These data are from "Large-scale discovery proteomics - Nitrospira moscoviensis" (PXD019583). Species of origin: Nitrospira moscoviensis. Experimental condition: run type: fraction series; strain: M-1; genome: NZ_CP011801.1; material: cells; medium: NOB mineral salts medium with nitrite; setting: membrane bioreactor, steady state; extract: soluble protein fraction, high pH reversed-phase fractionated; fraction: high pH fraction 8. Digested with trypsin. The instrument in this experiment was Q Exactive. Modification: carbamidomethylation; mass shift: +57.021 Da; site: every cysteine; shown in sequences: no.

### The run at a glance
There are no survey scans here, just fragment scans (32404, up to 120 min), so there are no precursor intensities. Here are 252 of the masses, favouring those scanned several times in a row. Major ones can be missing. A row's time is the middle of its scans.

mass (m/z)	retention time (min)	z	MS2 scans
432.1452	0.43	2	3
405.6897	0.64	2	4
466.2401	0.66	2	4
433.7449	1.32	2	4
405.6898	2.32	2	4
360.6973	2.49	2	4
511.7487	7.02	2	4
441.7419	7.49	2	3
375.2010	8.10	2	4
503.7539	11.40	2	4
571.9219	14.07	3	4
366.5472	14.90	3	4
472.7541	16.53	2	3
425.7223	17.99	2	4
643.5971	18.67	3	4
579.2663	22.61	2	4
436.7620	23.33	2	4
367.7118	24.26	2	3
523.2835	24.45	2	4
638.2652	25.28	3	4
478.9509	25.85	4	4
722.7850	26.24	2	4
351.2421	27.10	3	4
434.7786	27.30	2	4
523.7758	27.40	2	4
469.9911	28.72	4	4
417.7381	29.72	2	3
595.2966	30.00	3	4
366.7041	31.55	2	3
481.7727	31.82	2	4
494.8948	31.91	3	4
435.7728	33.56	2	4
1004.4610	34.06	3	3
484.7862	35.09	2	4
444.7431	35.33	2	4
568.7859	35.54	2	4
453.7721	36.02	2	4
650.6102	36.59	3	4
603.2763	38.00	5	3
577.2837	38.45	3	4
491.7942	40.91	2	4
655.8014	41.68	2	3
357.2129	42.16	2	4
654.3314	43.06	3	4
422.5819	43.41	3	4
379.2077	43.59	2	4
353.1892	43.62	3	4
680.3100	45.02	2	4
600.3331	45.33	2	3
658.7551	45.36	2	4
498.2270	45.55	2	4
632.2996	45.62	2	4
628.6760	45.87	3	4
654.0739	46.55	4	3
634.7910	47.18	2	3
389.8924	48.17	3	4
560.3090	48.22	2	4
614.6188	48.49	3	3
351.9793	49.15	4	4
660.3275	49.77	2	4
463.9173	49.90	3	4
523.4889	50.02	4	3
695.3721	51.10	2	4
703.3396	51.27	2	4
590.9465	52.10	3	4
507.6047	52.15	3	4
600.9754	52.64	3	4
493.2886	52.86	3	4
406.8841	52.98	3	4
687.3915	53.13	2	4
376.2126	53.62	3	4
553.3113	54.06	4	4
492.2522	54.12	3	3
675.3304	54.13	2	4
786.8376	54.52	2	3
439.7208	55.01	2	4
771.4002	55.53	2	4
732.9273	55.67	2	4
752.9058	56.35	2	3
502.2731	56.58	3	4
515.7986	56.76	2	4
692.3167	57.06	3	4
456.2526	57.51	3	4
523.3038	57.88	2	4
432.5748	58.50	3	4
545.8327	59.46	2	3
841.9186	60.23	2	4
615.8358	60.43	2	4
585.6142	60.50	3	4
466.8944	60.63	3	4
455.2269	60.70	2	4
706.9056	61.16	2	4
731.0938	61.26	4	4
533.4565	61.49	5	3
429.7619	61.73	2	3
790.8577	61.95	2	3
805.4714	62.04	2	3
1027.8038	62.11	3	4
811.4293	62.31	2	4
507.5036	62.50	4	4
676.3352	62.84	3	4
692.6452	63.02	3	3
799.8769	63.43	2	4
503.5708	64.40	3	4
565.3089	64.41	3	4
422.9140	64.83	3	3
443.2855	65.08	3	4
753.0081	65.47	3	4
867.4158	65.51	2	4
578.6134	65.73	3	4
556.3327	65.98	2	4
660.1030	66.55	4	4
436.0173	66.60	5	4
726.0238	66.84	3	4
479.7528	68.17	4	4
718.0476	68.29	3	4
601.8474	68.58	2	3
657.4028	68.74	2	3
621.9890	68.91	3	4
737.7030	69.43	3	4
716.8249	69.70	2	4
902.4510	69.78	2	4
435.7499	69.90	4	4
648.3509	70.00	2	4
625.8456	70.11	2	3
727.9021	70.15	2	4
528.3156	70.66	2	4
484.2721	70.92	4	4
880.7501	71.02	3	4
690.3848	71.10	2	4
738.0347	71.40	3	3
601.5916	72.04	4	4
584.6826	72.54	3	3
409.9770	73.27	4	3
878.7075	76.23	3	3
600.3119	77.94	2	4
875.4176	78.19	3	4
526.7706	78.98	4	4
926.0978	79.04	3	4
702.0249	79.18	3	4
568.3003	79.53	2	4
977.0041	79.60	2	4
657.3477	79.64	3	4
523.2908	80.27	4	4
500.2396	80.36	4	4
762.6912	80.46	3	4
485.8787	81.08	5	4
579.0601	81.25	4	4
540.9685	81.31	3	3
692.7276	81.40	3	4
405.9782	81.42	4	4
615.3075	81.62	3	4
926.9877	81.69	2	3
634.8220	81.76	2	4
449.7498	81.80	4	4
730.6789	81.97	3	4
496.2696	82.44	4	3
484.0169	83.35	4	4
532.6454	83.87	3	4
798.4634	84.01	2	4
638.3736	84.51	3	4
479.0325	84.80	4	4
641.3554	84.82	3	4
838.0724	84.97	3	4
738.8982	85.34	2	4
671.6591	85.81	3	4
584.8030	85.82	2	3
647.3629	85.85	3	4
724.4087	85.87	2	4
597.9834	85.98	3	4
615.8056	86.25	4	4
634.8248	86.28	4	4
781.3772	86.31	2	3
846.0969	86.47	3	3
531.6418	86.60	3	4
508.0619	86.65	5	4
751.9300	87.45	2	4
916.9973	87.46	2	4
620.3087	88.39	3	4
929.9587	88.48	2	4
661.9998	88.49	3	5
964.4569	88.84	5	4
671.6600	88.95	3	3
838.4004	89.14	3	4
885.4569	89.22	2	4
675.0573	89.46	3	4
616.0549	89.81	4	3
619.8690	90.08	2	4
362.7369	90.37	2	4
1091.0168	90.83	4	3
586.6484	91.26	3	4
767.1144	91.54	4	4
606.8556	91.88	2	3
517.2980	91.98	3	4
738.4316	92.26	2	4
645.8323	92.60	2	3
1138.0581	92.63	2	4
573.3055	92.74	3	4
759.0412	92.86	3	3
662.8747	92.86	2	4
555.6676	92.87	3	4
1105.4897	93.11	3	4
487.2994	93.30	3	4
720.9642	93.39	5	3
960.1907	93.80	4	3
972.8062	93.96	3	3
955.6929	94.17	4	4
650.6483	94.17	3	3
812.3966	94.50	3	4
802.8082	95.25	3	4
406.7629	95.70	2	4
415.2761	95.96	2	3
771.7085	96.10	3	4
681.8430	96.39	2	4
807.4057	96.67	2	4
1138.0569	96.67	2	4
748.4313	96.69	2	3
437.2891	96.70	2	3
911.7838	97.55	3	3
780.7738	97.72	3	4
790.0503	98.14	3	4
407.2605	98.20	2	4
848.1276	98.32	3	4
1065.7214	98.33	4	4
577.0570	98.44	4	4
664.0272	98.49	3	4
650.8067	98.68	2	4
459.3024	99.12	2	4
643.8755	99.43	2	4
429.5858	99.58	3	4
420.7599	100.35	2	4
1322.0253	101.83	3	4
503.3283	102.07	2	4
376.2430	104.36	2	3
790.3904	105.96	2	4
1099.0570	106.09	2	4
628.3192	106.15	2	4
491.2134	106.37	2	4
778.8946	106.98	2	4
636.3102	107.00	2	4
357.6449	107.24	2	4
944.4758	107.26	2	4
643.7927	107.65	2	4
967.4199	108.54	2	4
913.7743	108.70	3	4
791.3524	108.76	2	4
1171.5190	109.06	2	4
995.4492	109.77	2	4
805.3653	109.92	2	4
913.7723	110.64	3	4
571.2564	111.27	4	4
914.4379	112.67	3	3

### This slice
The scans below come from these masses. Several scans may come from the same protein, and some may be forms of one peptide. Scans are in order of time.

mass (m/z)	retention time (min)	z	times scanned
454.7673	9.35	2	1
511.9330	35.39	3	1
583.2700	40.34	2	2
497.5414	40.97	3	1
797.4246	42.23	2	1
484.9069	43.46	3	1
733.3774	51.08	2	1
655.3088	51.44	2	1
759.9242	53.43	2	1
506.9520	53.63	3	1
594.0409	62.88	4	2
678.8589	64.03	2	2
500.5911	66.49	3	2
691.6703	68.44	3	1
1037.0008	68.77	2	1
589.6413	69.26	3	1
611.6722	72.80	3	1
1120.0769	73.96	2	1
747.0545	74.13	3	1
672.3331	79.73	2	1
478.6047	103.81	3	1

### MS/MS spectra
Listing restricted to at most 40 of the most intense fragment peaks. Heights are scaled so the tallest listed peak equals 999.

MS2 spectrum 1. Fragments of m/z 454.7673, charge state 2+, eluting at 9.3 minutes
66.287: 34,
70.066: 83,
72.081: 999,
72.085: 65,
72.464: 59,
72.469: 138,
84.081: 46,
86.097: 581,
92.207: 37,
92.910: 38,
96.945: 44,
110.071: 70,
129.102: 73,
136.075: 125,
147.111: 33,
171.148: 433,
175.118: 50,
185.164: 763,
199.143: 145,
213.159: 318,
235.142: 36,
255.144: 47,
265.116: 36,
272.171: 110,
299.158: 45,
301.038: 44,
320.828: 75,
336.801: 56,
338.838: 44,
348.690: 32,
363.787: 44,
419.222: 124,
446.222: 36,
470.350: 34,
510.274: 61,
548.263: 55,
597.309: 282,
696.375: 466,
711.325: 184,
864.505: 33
Leading candidate: VIVSTHPR
Reliability: firm, 99%
Alternative assignments: none in contention
From: UDP-N-acetylglucosamine 2-epimerase (NITMOv2_3487, A0A0K2GG94)
Identified fragments:
66.287: 34 (none),
70.066: 83 (Imm-P),
72.081: 999 (Imm-V),
72.085: 65 (none),
72.464: 59 (none),
72.469: 138 (none),
84.081: 46 (none),
86.097: 581 (Imm-L/I),
92.207: 37 (none),
92.910: 38 (none),
96.945: 44 (none),
110.071: 70 (Imm-H),
129.102: 73 (none),
136.075: 125 (none),
147.111: 33 (none),
171.148: 433 (none),
175.118: 50 (y1),
185.164: 763 (a2),
199.143: 145 (none),
213.159: 318 (b2),
235.142: 36 (none),
255.144: 47 (y2-NH3),
265.116: 36 (none),
272.171: 110 (y2),
299.158: 45 (y5²⁺),
301.038: 44 (none),
320.828: 75 (none),
336.801: 56 (none),
338.838: 44 (none),
348.690: 32 (y6²⁺),
363.787: 44 (none),
419.222: 124 (none),
446.222: 36 (none),
470.350: 34 (none),
510.274: 61 (y4),
548.263: 55 (none),
597.309: 282 (y5),
696.375: 466 (y6),
711.325: 184 (none),
864.505: 33 (none)

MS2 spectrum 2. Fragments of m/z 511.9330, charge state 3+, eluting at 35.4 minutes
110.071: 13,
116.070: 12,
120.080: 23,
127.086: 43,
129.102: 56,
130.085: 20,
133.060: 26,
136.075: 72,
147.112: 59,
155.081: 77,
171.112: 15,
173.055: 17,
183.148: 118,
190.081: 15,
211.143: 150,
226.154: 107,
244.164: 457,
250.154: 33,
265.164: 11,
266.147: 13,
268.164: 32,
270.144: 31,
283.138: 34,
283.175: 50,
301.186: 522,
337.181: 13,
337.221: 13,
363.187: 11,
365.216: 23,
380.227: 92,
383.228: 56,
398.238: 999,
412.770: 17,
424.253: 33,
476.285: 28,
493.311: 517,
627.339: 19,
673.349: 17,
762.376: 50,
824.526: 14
Leading candidate: IVRDYDVPNVSEK
Reliability: good, 90%
Alternative assignments: none in contention
From: UDP-N-acetylglucosamine 2-epimerase (NITMOv2_3487, A0A0K2GG94)
Identified fragments:
110.071: 13 (none),
116.070: 12 (none),
120.080: 23 (none),
127.086: 43 (none),
129.102: 56 (y1-H2O),
130.085: 20 (y1-NH3),
133.060: 26 (none),
136.075: 72 (Imm-Y),
147.112: 59 (y1),
155.081: 77 (none),
171.112: 15 (none),
173.055: 17 (none),
183.148: 118 (none),
190.081: 15 (none),
211.143: 150 (none),
226.154: 107 (none),
244.164: 457 (none),
250.154: 33 (none),
265.164: 11 (none),
266.147: 13 (none),
268.164: 32 (none),
270.144: 31 (none),
283.138: 34 (none),
283.175: 50 (none),
301.186: 522 (none),
337.181: 13 (y6²⁺),
337.221: 13 (none),
363.187: 11 (y3),
365.216: 23 (none),
380.227: 92 (none),
383.228: 56 (none),
398.238: 999 (none),
412.770: 17 (none),
424.253: 33 (none),
476.285: 28 (none),
493.311: 517 (none),
627.339: 19 (none),
673.349: 17 (y6),
762.376: 50 (b6),
824.526: 14 (none)

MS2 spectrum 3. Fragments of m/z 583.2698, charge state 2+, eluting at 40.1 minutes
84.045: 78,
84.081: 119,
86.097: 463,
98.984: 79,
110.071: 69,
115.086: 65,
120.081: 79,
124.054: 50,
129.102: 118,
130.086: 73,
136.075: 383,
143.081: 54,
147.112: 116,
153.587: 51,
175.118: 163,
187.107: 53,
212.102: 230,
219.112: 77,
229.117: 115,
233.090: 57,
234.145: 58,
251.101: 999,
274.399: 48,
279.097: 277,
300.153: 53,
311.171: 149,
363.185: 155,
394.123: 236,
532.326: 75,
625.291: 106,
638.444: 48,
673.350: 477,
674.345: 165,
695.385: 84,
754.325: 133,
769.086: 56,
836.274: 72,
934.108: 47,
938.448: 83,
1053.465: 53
Relative to scan 2, this peptide measures about 368.25 Da lighter. Shared peaks include scan 2's y1, y3 and y6. Shifted by that mass: that scan's b6 to 394.123 (b3 here).
Leading candidate: DYDVPNVSEK
Reliability: firm, 99%
Alternative assignments: none in contention
From: UDP-N-acetylglucosamine 2-epimerase (NITMOv2_3487, A0A0K2GG94)
Identified fragments:
84.045: 78 (Imm-E-H2O),
84.081: 119 (Imm-K-NH3),
86.097: 463 (none),
98.984: 79 (none),
110.071: 69 (none),
115.086: 65 (none),
120.081: 79 (none),
124.054: 50 (none),
129.102: 118 (y1-H2O),
130.086: 73 (y1-NH3),
136.075: 383 (Imm-Y),
143.081: 54 (none),
147.112: 116 (y1),
153.587: 51 (none),
175.118: 163 (none),
187.107: 53 (internal-VS),
212.102: 230 (internal-PN),
219.112: 77 (none),
229.117: 115 (none),
233.090: 57 (none),
234.145: 58 (none),
251.101: 999 (a2),
274.399: 48 (none),
279.097: 277 (b2),
300.153: 53 (none),
311.171: 149 (internal-VPN),
363.185: 155 (y3),
394.123: 236 (b3),
532.326: 75 (none),
625.291: 106 (none),
638.444: 48 (none),
673.350: 477 (y6),
674.345: 165 (none),
695.385: 84 (none),
754.325: 133 (none),
769.086: 56 (none),
836.274: 72 (none),
934.108: 47 (none),
938.448: 83 (none),
1053.465: 53 (none)

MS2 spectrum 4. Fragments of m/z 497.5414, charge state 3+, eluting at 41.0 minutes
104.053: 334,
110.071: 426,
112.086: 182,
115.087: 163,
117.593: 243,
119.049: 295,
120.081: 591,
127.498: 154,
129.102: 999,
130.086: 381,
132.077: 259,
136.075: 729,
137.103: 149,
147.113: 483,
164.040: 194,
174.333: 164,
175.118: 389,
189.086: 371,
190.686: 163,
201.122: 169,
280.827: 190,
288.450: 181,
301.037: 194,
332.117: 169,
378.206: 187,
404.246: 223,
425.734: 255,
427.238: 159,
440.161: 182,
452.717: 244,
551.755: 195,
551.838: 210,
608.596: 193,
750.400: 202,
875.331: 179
Leading candidate: unassigned

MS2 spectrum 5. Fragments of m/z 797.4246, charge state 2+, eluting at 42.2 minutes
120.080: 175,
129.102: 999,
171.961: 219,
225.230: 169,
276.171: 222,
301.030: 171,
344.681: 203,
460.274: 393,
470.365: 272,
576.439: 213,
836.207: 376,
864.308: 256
Leading candidate: KFVASGGTASLDEAIK
Reliability: tentative, 60%
Alternative assignments: none in contention
From: Pyruvate:ferredoxin oxidoreductase gamma subunit (porC, A0A0K2G9G6), if the peptide is right
Identified fragments:
120.080: 175 (Imm-F),
129.102: 999 (y1-H2O),
171.961: 219 (none),
225.230: 169 (none),
276.171: 222 (b2),
301.030: 171 (none),
344.681: 203 (none),
460.274: 393 (y4),
470.365: 272 (none),
576.439: 213 (none),
836.207: 376 (none),
864.308: 256 (none)

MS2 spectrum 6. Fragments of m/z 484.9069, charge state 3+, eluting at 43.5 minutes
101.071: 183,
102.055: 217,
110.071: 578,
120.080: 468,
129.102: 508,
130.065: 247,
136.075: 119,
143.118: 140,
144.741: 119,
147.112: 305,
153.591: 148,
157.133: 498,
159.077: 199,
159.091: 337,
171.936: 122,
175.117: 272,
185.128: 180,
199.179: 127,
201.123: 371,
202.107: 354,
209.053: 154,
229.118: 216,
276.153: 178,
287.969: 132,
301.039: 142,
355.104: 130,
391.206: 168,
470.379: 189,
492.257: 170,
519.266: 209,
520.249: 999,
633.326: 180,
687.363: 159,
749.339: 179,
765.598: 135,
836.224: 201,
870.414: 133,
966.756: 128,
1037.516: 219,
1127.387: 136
Leading candidate: RAYEIASEWAEK
Reliability: firm, 99%
Alternative assignments: none in contention
From: Pyruvate:ferredoxin oxidoreductase gamma subunit (porC, A0A0K2G9G6)
Identified fragments:
101.071: 183 (none),
102.055: 217 (Imm-E),
110.071: 578 (none),
120.080: 468 (none),
129.102: 508 (y1-H2O),
130.065: 247 (y2-NH3²⁺),
136.075: 119 (Imm-Y),
143.118: 140 (none),
144.741: 119 (none),
147.112: 305 (y1),
153.591: 148 (none),
157.133: 498 (none),
159.077: 199 (none),
159.091: 337 (Imm-W),
171.936: 122 (none),
175.117: 272 (none),
185.128: 180 (none),
199.179: 127 (none),
201.123: 371 (none),
202.107: 354 (none),
209.053: 154 (none),
229.118: 216 (none),
276.153: 178 (y2),
287.969: 132 (none),
301.039: 142 (none),
355.104: 130 (none),
391.206: 168 (b3),
470.379: 189 (none),
492.257: 170 (none),
519.266: 209 (none),
520.249: 999 (b4),
633.326: 180 (b5),
687.363: 159 (none),
749.339: 179 (y6),
765.598: 135 (none),
836.224: 201 (none),
870.414: 133 (none),
966.756: 128 (none),
1037.516: 219 (none),
1127.387: 136 (none)

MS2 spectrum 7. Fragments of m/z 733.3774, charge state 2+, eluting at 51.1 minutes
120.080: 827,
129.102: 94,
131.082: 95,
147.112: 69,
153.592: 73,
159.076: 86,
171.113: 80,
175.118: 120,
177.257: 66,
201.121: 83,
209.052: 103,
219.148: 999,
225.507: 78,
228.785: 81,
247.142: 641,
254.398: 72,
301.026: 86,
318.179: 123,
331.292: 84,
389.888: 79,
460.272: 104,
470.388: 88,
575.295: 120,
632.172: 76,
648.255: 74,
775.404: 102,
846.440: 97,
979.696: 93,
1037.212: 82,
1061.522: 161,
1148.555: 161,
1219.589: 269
Leading candidate: FVASGGTASLDEAIK
Reliability: firm, 99%
Alternative assignments: none in contention
From: Pyruvate:ferredoxin oxidoreductase gamma subunit (porC, A0A0K2G9G6)
Identified fragments:
120.080: 827 (Imm-F),
129.102: 94 (y1-H2O),
131.082: 95 (none),
147.112: 69 (y1),
153.592: 73 (none),
159.076: 86 (internal-AS),
171.113: 80 (none),
175.118: 120 (none),
177.257: 66 (none),
201.121: 83 (internal-SL),
209.052: 103 (none),
219.148: 999 (a2),
225.507: 78 (none),
228.785: 81 (none),
247.142: 641 (b2),
254.398: 72 (none),
301.026: 86 (none),
318.179: 123 (b3),
331.292: 84 (none),
389.888: 79 (none),
460.272: 104 (y4),
470.388: 88 (none),
575.295: 120 (y5),
632.172: 76 (none),
648.255: 74 (none),
775.404: 102 (y7),
846.440: 97 (y8),
979.696: 93 (none),
1037.212: 82 (none),
1061.522: 161 (y11),
1148.555: 161 (y12),
1219.589: 269 (y13)

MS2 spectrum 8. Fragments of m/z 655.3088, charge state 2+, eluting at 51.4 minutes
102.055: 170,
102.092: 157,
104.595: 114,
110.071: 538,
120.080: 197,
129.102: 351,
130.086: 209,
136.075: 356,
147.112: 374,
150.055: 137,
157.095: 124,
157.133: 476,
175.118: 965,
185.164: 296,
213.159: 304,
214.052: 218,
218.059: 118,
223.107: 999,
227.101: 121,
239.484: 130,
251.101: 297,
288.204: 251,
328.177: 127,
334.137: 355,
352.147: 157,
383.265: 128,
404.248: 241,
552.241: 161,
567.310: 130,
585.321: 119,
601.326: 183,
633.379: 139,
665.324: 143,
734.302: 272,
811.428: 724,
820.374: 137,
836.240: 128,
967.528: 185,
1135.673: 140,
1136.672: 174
Leading candidate: SYTM[Oxidation]PFYSGIK
Reliability: firm, 99%
Alternative assignments: none in contention
From: Pyruvate:ferredoxin oxidoreductase gamma subunit (porC, A0A0K2G9G6)
Identified fragments:
102.055: 170 (none),
102.092: 157 (none),
104.595: 114 (none),
110.071: 538 (none),
120.080: 197 (Imm-F),
129.102: 351 (y1-H2O),
130.086: 209 (y1-NH3),
136.075: 356 (Imm-Y),
147.112: 374 (y1),
150.055: 137 (none),
157.095: 124 (none),
157.133: 476 (none),
175.118: 965 (none),
185.164: 296 (none),
213.159: 304 (none),
214.052: 218 (none),
218.059: 118 (none),
223.107: 999 (a2),
227.101: 121 (none),
239.484: 130 (none),
251.101: 297 (b2),
288.204: 251 (none),
328.177: 127 (none),
334.137: 355 (b3-H2O),
352.147: 157 (b3),
383.265: 128 (none),
404.248: 241 (y4),
552.241: 161 (internal-PFYSG),
567.310: 130 (y5),
585.321: 119 (none),
601.326: 183 (none),
633.379: 139 (none),
665.324: 143 (internal-PFYSGI),
734.302: 272 (none),
811.428: 724 (y7),
820.374: 137 (none),
836.240: 128 (none),
967.528: 185 (none),
1135.673: 140 (none),
1136.672: 174 (none)

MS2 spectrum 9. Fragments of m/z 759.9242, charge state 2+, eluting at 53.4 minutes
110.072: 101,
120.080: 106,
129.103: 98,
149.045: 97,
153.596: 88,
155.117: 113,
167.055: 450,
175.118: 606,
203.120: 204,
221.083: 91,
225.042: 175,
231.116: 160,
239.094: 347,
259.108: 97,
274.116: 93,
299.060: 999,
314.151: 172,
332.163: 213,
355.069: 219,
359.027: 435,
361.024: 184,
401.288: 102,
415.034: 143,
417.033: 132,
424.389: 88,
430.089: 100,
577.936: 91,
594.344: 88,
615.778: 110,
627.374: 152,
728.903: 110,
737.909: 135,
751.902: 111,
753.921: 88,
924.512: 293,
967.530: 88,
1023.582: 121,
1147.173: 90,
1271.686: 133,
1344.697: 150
Leading candidate: VMTFVGTRPEIIR
Reliability: good, 90%
Alternative assignments: none in contention
From: UDP-N-acetylglucosamine 2-epimerase (NITMOv2_3487, A0A0K2GG94)
Identified fragments:
110.072: 101 (none),
120.080: 106 (Imm-F),
129.103: 98 (none),
149.045: 97 (none),
153.596: 88 (none),
155.117: 113 (none),
167.055: 450 (none),
175.118: 606 (y1),
203.120: 204 (a2),
221.083: 91 (none),
225.042: 175 (none),
231.116: 160 (b2),
239.094: 347 (none),
259.108: 97 (none),
274.116: 93 (none),
299.060: 999 (none),
314.151: 172 (b3-H2O),
332.163: 213 (b3),
355.069: 219 (none),
359.027: 435 (none),
361.024: 184 (none),
401.288: 102 (y3),
415.034: 143 (none),
417.033: 132 (none),
424.389: 88 (none),
430.089: 100 (none),
577.936: 91 (none),
594.344: 88 (y10²⁺),
615.778: 110 (none),
627.374: 152 (y5),
728.903: 110 (none),
737.909: 135 (none),
751.902: 111 (none),
753.921: 88 (none),
924.512: 293 (y8-NH3),
967.530: 88 (none),
1023.582: 121 (y9-NH3),
1147.173: 90 (none),
1271.686: 133 (none),
1344.697: 150 (none)

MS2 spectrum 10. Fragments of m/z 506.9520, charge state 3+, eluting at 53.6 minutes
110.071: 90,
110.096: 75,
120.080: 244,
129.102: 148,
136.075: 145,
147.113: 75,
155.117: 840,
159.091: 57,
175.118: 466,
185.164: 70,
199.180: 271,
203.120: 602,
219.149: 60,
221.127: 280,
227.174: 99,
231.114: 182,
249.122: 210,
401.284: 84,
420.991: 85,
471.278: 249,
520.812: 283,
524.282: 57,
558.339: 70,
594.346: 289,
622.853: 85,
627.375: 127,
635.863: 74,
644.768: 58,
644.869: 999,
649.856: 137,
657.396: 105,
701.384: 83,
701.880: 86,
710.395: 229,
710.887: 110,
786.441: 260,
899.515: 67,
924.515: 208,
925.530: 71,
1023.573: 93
Same neutral mass as scan 9, in a different charge state and at about the same time. The peaks in common include that scan's b2, y1, y3, y5 and y10²⁺.
Leading candidate: VMTFVGTRPEIIR
Reliability: firm, 99%
Alternative assignments: none in contention
From: UDP-N-acetylglucosamine 2-epimerase (NITMOv2_3487, A0A0K2GG94)
Identified fragments:
110.071: 90 (none),
110.096: 75 (none),
120.080: 244 (Imm-F),
129.102: 148 (none),
136.075: 145 (none),
147.113: 75 (none),
155.117: 840 (none),
159.091: 57 (none),
175.118: 466 (y1),
185.164: 70 (none),
199.180: 271 (internal-II-CO),
203.120: 602 (a2),
219.149: 60 (none),
221.127: 280 (internal-TF-CO),
227.174: 99 (internal-II),
231.114: 182 (b2),
249.122: 210 (internal-TF),
401.284: 84 (y3),
420.991: 85 (none),
471.278: 249 (y8²⁺),
520.812: 283 (y9²⁺),
524.282: 57 (none),
558.339: 70 (none),
594.346: 289 (y10²⁺),
622.853: 85 (none),
627.375: 127 (y5),
635.863: 74 (y11-H2O²⁺),
644.768: 58 (none),
644.869: 999 (y11²⁺),
649.856: 137 (none),
657.396: 105 (none),
701.384: 83 (y12-H2O²⁺),
701.880: 86 (y12-NH3²⁺),
710.395: 229 (y12²⁺),
710.887: 110 (none),
786.441: 260 (none),
899.515: 67 (none),
924.515: 208 (y8-NH3),
925.530: 71 (none),
1023.573: 93 (none)

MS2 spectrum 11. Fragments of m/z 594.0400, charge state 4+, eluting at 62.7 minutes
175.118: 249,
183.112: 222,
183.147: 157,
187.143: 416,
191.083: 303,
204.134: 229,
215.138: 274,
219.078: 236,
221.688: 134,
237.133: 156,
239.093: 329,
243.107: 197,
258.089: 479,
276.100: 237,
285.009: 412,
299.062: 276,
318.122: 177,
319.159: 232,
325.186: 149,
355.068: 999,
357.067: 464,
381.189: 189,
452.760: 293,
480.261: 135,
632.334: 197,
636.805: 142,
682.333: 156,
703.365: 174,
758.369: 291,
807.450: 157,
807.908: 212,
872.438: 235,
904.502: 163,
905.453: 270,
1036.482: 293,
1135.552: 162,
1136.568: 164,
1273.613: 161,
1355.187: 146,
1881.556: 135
Leading candidate: MSGLGGQGAVTAAHVMAMAANKDGK
Reliability: firm, 99%
Alternative assignments: none in contention
From: Pyruvate:ferredoxin oxidoreductase gamma subunit (porC, A0A0K2G9G6)
Identified fragments:
175.118: 249 (none),
183.112: 222 (none),
183.147: 157 (none),
187.143: 416 (none),
191.083: 303 (a2),
204.134: 229 (y2),
215.138: 274 (none),
219.078: 236 (b2),
221.688: 134 (none),
237.133: 156 (none),
239.093: 329 (none),
243.107: 197 (internal-GGQ),
258.089: 479 (b3-H2O),
276.100: 237 (b3),
285.009: 412 (none),
299.062: 276 (none),
318.122: 177 (none),
319.159: 232 (y3),
325.186: 149 (none),
355.068: 999 (none),
357.067: 464 (none),
381.189: 189 (none),
452.760: 293 (none),
480.261: 135 (none),
632.334: 197 (y6),
636.805: 142 (y12²⁺),
682.333: 156 (none),
703.365: 174 (y7),
758.369: 291 (y15²⁺),
807.450: 157 (none),
807.908: 212 (y16²⁺),
872.438: 235 (none),
904.502: 163 (none),
905.453: 270 (y9),
1036.482: 293 (y10),
1135.552: 162 (y11),
1136.568: 164 (none),
1273.613: 161 (none),
1355.187: 146 (none),
1881.556: 135 (none)

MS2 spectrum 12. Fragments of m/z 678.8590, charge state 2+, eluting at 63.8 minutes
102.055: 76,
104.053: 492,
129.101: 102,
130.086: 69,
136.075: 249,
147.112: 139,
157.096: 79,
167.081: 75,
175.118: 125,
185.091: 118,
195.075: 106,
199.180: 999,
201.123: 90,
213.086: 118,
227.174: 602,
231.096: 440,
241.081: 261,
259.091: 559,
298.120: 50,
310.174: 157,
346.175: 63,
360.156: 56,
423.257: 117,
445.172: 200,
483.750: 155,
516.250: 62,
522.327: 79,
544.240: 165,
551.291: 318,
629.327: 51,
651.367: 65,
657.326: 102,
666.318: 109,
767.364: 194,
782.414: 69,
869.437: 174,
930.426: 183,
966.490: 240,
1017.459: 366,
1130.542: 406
Leading candidate: IILSYTDYVNR
Reliability: firm, 99%
Alternative assignments: none in contention
From: UDP-N-acetylglucosamine 2-epimerase (NITMOv2_3487, A0A0K2GG94)
Identified fragments:
102.055: 76 (none),
104.053: 492 (none),
129.101: 102 (none),
130.086: 69 (none),
136.075: 249 (Imm-Y),
147.112: 139 (none),
157.096: 79 (none),
167.081: 75 (none),
175.118: 125 (y1),
185.091: 118 (none),
195.075: 106 (none),
199.180: 999 (a2),
201.123: 90 (internal-LS),
213.086: 118 (none),
227.174: 602 (b2),
231.096: 440 (none),
241.081: 261 (none),
259.091: 559 (none),
298.120: 50 (none),
310.174: 157 (none),
346.175: 63 (none),
360.156: 56 (none),
423.257: 117 (none),
445.172: 200 (none),
483.750: 155 (none),
516.250: 62 (none),
522.327: 79 (none),
544.240: 165 (none),
551.291: 318 (y4),
629.327: 51 (none),
651.367: 65 (none),
657.326: 102 (none),
666.318: 109 (y5),
767.364: 194 (y6),
782.414: 69 (none),
869.437: 174 (none),
930.426: 183 (y7),
966.490: 240 (none),
1017.459: 366 (y8),
1130.542: 406 (y9)
Apparently also in the isolation window: EEMPSMEVLYK/2 at m/z 678.31, with y1 147.112, b2 259.091, y2 310.174, y3 423.257, y4 522.327, y5 651.367, y7 869.437, y8 966.490

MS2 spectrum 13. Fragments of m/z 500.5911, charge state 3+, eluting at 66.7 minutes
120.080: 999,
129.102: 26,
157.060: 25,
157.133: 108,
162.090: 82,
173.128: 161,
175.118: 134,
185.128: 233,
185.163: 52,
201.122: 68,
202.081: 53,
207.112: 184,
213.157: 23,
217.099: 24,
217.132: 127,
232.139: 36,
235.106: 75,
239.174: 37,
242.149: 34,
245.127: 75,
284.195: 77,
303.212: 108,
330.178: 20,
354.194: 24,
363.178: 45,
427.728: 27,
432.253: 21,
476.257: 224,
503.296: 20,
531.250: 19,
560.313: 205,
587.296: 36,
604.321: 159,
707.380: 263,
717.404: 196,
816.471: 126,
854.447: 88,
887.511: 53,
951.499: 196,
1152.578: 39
Leading candidate: FSISNPFFGAEKR
Reliability: firm, 99%
Alternative assignments: none in contention
From: Pyruvate:ferredoxin oxidoreductase gamma subunit (porC, A0A0K2G9G6)
Identified fragments:
120.080: 999 (Imm-F),
129.102: 26 (none),
157.060: 25 (none),
157.133: 108 (none),
162.090: 82 (none),
173.128: 161 (internal-SI-CO),
175.118: 134 (y1),
185.128: 233 (none),
185.163: 52 (none),
201.122: 68 (internal-SI),
202.081: 53 (internal-SN),
207.112: 184 (a2),
213.157: 23 (none),
217.099: 24 (b2-H2O),
217.132: 127 (internal-PF-CO),
232.139: 36 (none),
235.106: 75 (b2),
239.174: 37 (none),
242.149: 34 (none),
245.127: 75 (internal-PF),
284.195: 77 (none),
303.212: 108 (y2),
330.178: 20 (b3-H2O),
354.194: 24 (y6²⁺),
363.178: 45 (none),
427.728: 27 (y7²⁺),
432.253: 21 (y3),
476.257: 224 (y8²⁺),
503.296: 20 (y4),
531.250: 19 (b5-H2O),
560.313: 205 (y5),
587.296: 36 (none),
604.321: 159 (none),
707.380: 263 (y6),
717.404: 196 (none),
816.471: 126 (none),
854.447: 88 (y7),
887.511: 53 (none),
951.499: 196 (y8),
1152.578: 39 (y10)

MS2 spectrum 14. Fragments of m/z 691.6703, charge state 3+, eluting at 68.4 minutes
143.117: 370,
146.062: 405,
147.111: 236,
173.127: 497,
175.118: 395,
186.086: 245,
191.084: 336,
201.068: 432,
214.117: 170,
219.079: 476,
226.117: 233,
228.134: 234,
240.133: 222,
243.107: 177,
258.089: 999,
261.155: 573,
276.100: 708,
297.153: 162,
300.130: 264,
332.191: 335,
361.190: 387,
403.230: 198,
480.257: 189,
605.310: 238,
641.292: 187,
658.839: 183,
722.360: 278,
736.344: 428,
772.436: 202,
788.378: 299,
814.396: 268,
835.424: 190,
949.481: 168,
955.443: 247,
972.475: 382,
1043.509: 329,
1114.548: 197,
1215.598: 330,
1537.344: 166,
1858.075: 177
Relative to scan 11, this peptide measures about 300.14 Da lighter. Shared peaks include scan 11's b2 and b3. Moved by the same mass: scan 11's y6 to 332.191 (y3 here), y7 to 403.230 (y4 here), y9 to 605.310 (y6 here), y10 to 736.344 (y7 here), y11 to 835.424 (y8 here).
Leading candidate: MSGLGGQGAVTAAHVMAMAANK
Reliability: firm, 99%
Alternative assignments: none in contention
From: Pyruvate:ferredoxin oxidoreductase gamma subunit (porC, A0A0K2G9G6)
Identified fragments:
143.117: 370 (none),
146.062: 405 (none),
147.111: 236 (y1),
173.127: 497 (none),
175.118: 395 (none),
186.086: 245 (internal-GQ),
191.084: 336 (a2),
201.068: 432 (b2-H2O),
214.117: 170 (none),
219.079: 476 (b2),
226.117: 233 (none),
228.134: 234 (internal-GLG),
240.133: 222 (none),
243.107: 177 (internal-GGQ),
258.089: 999 (b3-H2O),
261.155: 573 (y2),
276.100: 708 (b3),
297.153: 162 (none),
300.130: 264 (internal-GGQG),
332.191: 335 (y3),
361.190: 387 (none),
403.230: 198 (y4),
480.257: 189 (none),
605.310: 238 (y6),
641.292: 187 (none),
658.839: 183 (none),
722.360: 278 (none),
736.344: 428 (y7),
772.436: 202 (none),
788.378: 299 (none),
814.396: 268 (y17²⁺),
835.424: 190 (y8),
949.481: 168 (none),
955.443: 247 (y9-NH3),
972.475: 382 (y9),
1043.509: 329 (y10),
1114.548: 197 (y11),
1215.598: 330 (y12),
1537.344: 166 (none),
1858.075: 177 (none)

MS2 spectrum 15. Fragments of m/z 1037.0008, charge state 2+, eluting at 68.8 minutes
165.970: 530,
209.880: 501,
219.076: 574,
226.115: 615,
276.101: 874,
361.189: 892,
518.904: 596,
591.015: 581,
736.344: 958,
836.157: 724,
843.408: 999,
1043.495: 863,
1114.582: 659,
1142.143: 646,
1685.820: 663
The same neutral mass as scan 14, at another charge and at about the same time. The peaks in common include that scan's b2, b3, y7 and y10.
Leading candidate: MSGLGGQGAVTAAHVMAMAANK
Reliability: tentative, 60%
Alternative assignments: none in contention
From: Pyruvate:ferredoxin oxidoreductase gamma subunit (porC, A0A0K2G9G6), if the peptide is right
Identified fragments:
165.970: 530 (none),
209.880: 501 (none),
219.076: 574 (b2),
226.115: 615 (none),
276.101: 874 (b3),
361.189: 892 (none),
518.904: 596 (none),
591.015: 581 (none),
736.344: 958 (y7),
836.157: 724 (none),
843.408: 999 (none),
1043.495: 863 (y10),
1114.582: 659 (none),
1142.143: 646 (none),
1685.820: 663 (none)

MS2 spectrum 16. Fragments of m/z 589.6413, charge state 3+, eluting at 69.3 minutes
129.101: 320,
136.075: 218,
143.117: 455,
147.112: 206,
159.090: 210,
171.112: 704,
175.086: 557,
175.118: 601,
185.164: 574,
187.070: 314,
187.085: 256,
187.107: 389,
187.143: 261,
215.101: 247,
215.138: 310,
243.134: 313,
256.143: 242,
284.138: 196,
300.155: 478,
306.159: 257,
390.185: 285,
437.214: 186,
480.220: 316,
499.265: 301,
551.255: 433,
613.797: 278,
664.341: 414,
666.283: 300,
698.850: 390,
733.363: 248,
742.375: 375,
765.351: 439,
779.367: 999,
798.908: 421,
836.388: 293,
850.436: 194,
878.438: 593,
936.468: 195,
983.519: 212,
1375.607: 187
Leading candidate: VALSGLGGDELFGGYRR
Reliability: good, 90%
Alternative assignments: none in contention
From: asparagine synthase (glutamine-hydrolyzing) (NITMOv2_3397, A0A0K2GG08)
Identified fragments:
129.101: 320 (none),
136.075: 218 (Imm-Y),
143.117: 455 (a2),
147.112: 206 (none),
159.090: 210 (none),
171.112: 704 (b2),
175.086: 557 (none),
175.118: 601 (y1),
185.164: 574 (none),
187.070: 314 (none),
187.085: 256 (none),
187.107: 389 (none),
187.143: 261 (none),
215.101: 247 (none),
215.138: 310 (none),
243.134: 313 (none),
256.143: 242 (none),
284.138: 196 (none),
300.155: 478 (none),
306.159: 257 (none),
390.185: 285 (none),
437.214: 186 (none),
480.220: 316 (none),
499.265: 301 (y8²⁺),
551.255: 433 (none),
613.797: 278 (y11²⁺),
664.341: 414 (none),
666.283: 300 (none),
698.850: 390 (y13²⁺),
733.363: 248 (y14-H2O²⁺),
742.375: 375 (none),
765.351: 439 (none),
779.367: 999 (none),
798.908: 421 (y15²⁺),
836.388: 293 (none),
850.436: 194 (none),
878.438: 593 (none),
936.468: 195 (none),
983.519: 212 (none),
1375.607: 187 (none)

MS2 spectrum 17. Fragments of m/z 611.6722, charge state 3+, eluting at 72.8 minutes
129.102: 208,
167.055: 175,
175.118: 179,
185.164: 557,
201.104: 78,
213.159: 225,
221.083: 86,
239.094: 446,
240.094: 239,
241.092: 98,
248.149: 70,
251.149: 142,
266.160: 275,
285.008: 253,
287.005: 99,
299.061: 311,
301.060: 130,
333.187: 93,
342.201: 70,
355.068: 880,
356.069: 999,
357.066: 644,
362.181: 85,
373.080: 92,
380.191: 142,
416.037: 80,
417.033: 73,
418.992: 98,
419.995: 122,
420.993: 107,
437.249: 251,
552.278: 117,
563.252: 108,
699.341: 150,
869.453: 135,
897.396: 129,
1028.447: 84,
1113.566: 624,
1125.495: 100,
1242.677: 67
Leading candidate: LVELHKPFGLFDYVR
Reliability: firm, 99%
Alternative assignments: none in contention
From: UDP-N-acetylglucosamine 2-epimerase (NITMOv2_3487, A0A0K2GG94)
Identified fragments:
129.102: 208 (none),
167.055: 175 (none),
175.118: 179 (y1),
185.164: 557 (a2),
201.104: 78 (none),
213.159: 225 (b2),
221.083: 86 (none),
239.094: 446 (none),
240.094: 239 (none),
241.092: 98 (none),
248.149: 70 (none),
251.149: 142 (none),
266.160: 275 (none),
285.008: 253 (none),
287.005: 99 (none),
299.061: 311 (none),
301.060: 130 (none),
333.187: 93 (none),
342.201: 70 (b3),
355.068: 880 (none),
356.069: 999 (none),
357.066: 644 (none),
362.181: 85 (internal-ELH-H2O),
373.080: 92 (none),
380.191: 142 (internal-ELH),
416.037: 80 (none),
417.033: 73 (none),
418.992: 98 (none),
419.995: 122 (none),
420.993: 107 (none),
437.249: 251 (y3),
552.278: 117 (y4),
563.252: 108 (none),
699.341: 150 (y5),
869.453: 135 (y7),
897.396: 129 (none),
1028.447: 84 (none),
1113.566: 624 (y9),
1125.495: 100 (none),
1242.677: 67 (none)

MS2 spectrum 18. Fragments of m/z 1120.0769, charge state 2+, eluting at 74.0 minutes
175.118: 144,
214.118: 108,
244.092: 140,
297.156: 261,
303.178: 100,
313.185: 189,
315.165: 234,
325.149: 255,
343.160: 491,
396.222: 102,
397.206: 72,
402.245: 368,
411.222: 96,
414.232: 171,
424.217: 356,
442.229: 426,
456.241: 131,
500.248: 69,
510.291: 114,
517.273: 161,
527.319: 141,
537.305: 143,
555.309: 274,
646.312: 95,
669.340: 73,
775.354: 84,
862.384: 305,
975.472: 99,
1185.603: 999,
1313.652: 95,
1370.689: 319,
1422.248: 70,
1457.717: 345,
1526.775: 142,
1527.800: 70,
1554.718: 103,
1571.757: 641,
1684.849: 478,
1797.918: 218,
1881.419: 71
Leading candidate: EGGVVIINSGQPLLSEEDVQR
Reliability: firm, 99%
Alternative assignments: none in contention
From: Pyruvate:ferredoxin oxidoreductase gamma subunit (porC, A0A0K2G9G6)
Identified fragments:
175.118: 144 (y1),
214.118: 108 (internal-GGV),
244.092: 140 (b3),
297.156: 261 (none),
303.178: 100 (y2),
313.185: 189 (internal-GGVV),
315.165: 234 (a4),
325.149: 255 (b4-H2O),
343.160: 491 (b4),
396.222: 102 (internal-GQPL),
397.206: 72 (none),
402.245: 368 (y3),
411.222: 96 (none),
414.232: 171 (a5),
424.217: 356 (b5-H2O),
442.229: 426 (b5),
456.241: 131 (none),
500.248: 69 (y4-NH3),
510.291: 114 (none),
517.273: 161 (y4),
527.319: 141 (a6),
537.305: 143 (b6-H2O),
555.309: 274 (b6),
646.312: 95 (y5),
669.340: 73 (internal-PLLSEE),
775.354: 84 (y6),
862.384: 305 (y7),
975.472: 99 (y8),
1185.603: 999 (y10),
1313.652: 95 (y11),
1370.689: 319 (y12),
1422.248: 70 (none),
1457.717: 345 (y13),
1526.775: 142 (none),
1527.800: 70 (none),
1554.718: 103 (y14-NH3),
1571.757: 641 (y14),
1684.849: 478 (y15),
1797.918: 218 (y16),
1881.419: 71 (none)

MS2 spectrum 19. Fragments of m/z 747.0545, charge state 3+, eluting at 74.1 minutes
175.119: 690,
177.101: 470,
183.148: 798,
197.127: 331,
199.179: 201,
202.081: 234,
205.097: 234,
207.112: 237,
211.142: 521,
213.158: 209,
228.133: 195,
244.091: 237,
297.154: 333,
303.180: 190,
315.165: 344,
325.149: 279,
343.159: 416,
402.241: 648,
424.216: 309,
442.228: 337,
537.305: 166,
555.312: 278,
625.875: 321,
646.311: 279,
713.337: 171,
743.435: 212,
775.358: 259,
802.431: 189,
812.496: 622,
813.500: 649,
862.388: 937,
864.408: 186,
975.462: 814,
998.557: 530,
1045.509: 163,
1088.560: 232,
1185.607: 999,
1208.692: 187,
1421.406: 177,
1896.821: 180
The same neutral mass as scan 18, in a different charge state and at about the same time. The peaks in common include that scan's y1, y2, y3, y5, y6, y7, y8 and y10.
Leading candidate: EGGVVIINSGQPLLSEEDVQR
Reliability: firm, 99%
Alternative assignments: none in contention
From: Pyruvate:ferredoxin oxidoreductase gamma subunit (porC, A0A0K2G9G6)
Identified fragments:
175.119: 690 (y1),
177.101: 470 (none),
183.148: 798 (internal-PL-CO),
197.127: 331 (none),
199.179: 201 (none),
202.081: 234 (internal-NS),
205.097: 234 (none),
207.112: 237 (none),
211.142: 521 (internal-PL),
213.158: 209 (internal-VI),
228.133: 195 (internal-IN),
244.091: 237 (b3),
297.154: 333 (none),
303.180: 190 (y2),
315.165: 344 (a4),
325.149: 279 (b4-H2O),
343.159: 416 (b4),
402.241: 648 (y3),
424.216: 309 (b5-H2O),
442.228: 337 (b5),
537.305: 166 (b6-H2O),
555.312: 278 (b6),
625.875: 321 (none),
646.311: 279 (y5),
713.337: 171 (none),
743.435: 212 (none),
775.358: 259 (y6),
802.431: 189 (none),
812.496: 622 (none),
813.500: 649 (none),
862.388: 937 (y7),
864.408: 186 (none),
975.462: 814 (y8),
998.557: 530 (none),
1045.509: 163 (none),
1088.560: 232 (y9),
1185.607: 999 (y10),
1208.692: 187 (none),
1421.406: 177 (none),
1896.821: 180 (none)

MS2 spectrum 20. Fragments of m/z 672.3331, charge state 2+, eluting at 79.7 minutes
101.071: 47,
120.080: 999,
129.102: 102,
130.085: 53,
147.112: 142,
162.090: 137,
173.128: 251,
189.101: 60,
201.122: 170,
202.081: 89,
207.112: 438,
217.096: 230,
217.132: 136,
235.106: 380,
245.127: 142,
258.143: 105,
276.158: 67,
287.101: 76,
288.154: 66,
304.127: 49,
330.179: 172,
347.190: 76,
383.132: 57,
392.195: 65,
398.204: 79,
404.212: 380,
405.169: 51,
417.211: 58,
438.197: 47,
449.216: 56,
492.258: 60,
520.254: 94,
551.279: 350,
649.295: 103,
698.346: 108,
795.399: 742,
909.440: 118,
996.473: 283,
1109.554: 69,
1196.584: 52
Relative to scan 13, the neutral mass is about 156.10 Da lighter. The peaks in common include scan 13's b2. Moved by the same mass: that scan's y2 to 147.112 (y1 here), y4 to 347.190 (y3 here), y5 to 404.212 (y4 here), y6 to 551.279 (y5 here), y7 to 698.346 (y6 here).
Leading candidate: FSISNPFFGAEK
Reliability: firm, 99%
Alternative assignments: none in contention
From: Pyruvate:ferredoxin oxidoreductase gamma subunit (porC, A0A0K2G9G6)
Identified fragments:
101.071: 47 (none),
120.080: 999 (Imm-F),
129.102: 102 (y1-H2O),
130.085: 53 (y1-NH3),
147.112: 142 (y1),
162.090: 137 (none),
173.128: 251 (internal-SI-CO),
189.101: 60 (none),
201.122: 170 (internal-SI),
202.081: 89 (internal-SN),
207.112: 438 (a2),
217.096: 230 (b2-H2O),
217.132: 136 (internal-PF-CO),
235.106: 380 (b2),
245.127: 142 (internal-PF),
258.143: 105 (y2-H2O),
276.158: 67 (none),
287.101: 76 (none),
288.154: 66 (internal-SIS),
304.127: 49 (none),
330.179: 172 (b3-H2O),
347.190: 76 (y3),
383.132: 57 (none),
392.195: 65 (internal-PFF),
398.204: 79 (y7²⁺),
404.212: 380 (y4),
405.169: 51 (none),
417.211: 58 (b4-H2O),
438.197: 47 (none),
449.216: 56 (internal-PFFG),
492.258: 60 (none),
520.254: 94 (internal-PFFGA),
551.279: 350 (y5),
649.295: 103 (internal-PFFGAE),
698.346: 108 (y6),
795.399: 742 (y7),
909.440: 118 (y8),
996.473: 283 (y9),
1109.554: 69 (y10),
1196.584: 52 (y11)

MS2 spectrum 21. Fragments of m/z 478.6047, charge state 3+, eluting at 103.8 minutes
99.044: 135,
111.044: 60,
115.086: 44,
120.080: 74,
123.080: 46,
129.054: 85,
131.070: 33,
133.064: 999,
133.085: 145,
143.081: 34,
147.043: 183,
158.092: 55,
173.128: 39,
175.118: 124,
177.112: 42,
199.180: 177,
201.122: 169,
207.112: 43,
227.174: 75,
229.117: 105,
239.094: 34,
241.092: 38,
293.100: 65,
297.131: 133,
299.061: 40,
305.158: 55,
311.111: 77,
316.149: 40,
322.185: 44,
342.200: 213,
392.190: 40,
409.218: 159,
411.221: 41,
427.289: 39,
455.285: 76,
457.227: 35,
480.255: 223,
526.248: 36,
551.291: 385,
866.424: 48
Leading candidate: LIDLLDSLAASFR
Reliability: firm, 99%
Alternative assignments: none in contention
From: UDP-N-acetylglucosamine 2-epimerase (NITMOv2_3487, A0A0K2GG94)
Identified fragments:
99.044: 135 (none),
111.044: 60 (none),
115.086: 44 (none),
120.080: 74 (Imm-F),
123.080: 46 (none),
129.054: 85 (none),
131.070: 33 (none),
133.064: 999 (none),
133.085: 145 (none),
143.081: 34 (none),
147.043: 183 (none),
158.092: 55 (y1-NH3),
173.128: 39 (none),
175.118: 124 (y1),
177.112: 42 (none),
199.180: 177 (a2),
201.122: 169 (none),
207.112: 43 (none),
227.174: 75 (b2),
229.117: 105 (none),
239.094: 34 (none),
241.092: 38 (none),
293.100: 65 (none),
297.131: 133 (none),
299.061: 40 (none),
305.158: 55 (y2-NH3),
311.111: 77 (none),
316.149: 40 (internal-LDS),
322.185: 44 (y2),
342.200: 213 (b3),
392.190: 40 (y3-NH3),
409.218: 159 (y3),
411.221: 41 (none),
427.289: 39 (a4),
455.285: 76 (b4),
457.227: 35 (internal-DLLD),
480.255: 223 (y4),
526.248: 36 (none),
551.291: 385 (y5),
866.424: 48 (y8)

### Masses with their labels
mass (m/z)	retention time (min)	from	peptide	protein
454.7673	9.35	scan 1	VIVSTHPR	UDP-N-acetylglucosamine 2-epimerase (A0A0K2GG94)
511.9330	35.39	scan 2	IVRDYDVPNVSEK	UDP-N-acetylglucosamine 2-epimerase (A0A0K2GG94)
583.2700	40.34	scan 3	DYDVPNVSEK	UDP-N-acetylglucosamine 2-epimerase (A0A0K2GG94)
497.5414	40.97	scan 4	unassigned	-
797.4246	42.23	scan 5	KFVASGGTASLDEAIK (uncertain)	porC, if the peptide is right
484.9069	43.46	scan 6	RAYEIASEWAEK	porC
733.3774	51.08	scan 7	FVASGGTASLDEAIK	porC
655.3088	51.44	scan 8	SYTM[Oxidation]PFYSGIK	porC
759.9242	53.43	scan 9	VMTFVGTRPEIIR	UDP-N-acetylglucosamine 2-epimerase (A0A0K2GG94)
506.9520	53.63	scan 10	VMTFVGTRPEIIR	UDP-N-acetylglucosamine 2-epimerase (A0A0K2GG94)
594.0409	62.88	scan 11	MSGLGGQGAVTAAHVMAMAANKDGK	porC
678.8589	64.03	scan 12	IILSYTDYVNR	UDP-N-acetylglucosamine 2-epimerase (A0A0K2GG94)
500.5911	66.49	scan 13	FSISNPFFGAEKR	porC
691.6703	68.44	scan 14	MSGLGGQGAVTAAHVMAMAANK	porC
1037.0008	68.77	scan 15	MSGLGGQGAVTAAHVMAMAANK (uncertain)	porC, if the peptide is right
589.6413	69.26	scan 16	VALSGLGGDELFGGYRR	asparagine synthase (glutamine-hydrolyzing) (A0A0K2GG08)
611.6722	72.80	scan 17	LVELHKPFGLFDYVR	UDP-N-acetylglucosamine 2-epimerase (A0A0K2GG94)
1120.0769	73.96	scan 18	EGGVVIINSGQPLLSEEDVQR	porC
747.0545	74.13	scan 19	EGGVVIINSGQPLLSEEDVQR	porC
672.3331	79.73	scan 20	FSISNPFFGAEK	porC
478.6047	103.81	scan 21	LIDLLDSLAASFR	UDP-N-acetylglucosamine 2-epimerase (A0A0K2GG94)

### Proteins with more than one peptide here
- Scans 1, 2, 3, 9, 10, 12, 17 and 21: 7 peptides of UDP-N-acetylglucosamine 2-epimerase (NITMOv2_3487, A0A0K2GG94). These scans cover residues 7-19, 220-232, 235-242, 257-271, 345-357 and 361-371 of its 376 residues.
- Scans 6, 7, 8, 11, 13, 14, 18, 19 and 20: 8 peptides of Pyruvate:ferredoxin oxidoreductase gamma subunit (porC, A0A0K2G9G6). These scans cover residues 10-47, 87-118, 177-191 and 210-221 of its 235 residues. Scans 5 and 15 may belong here too.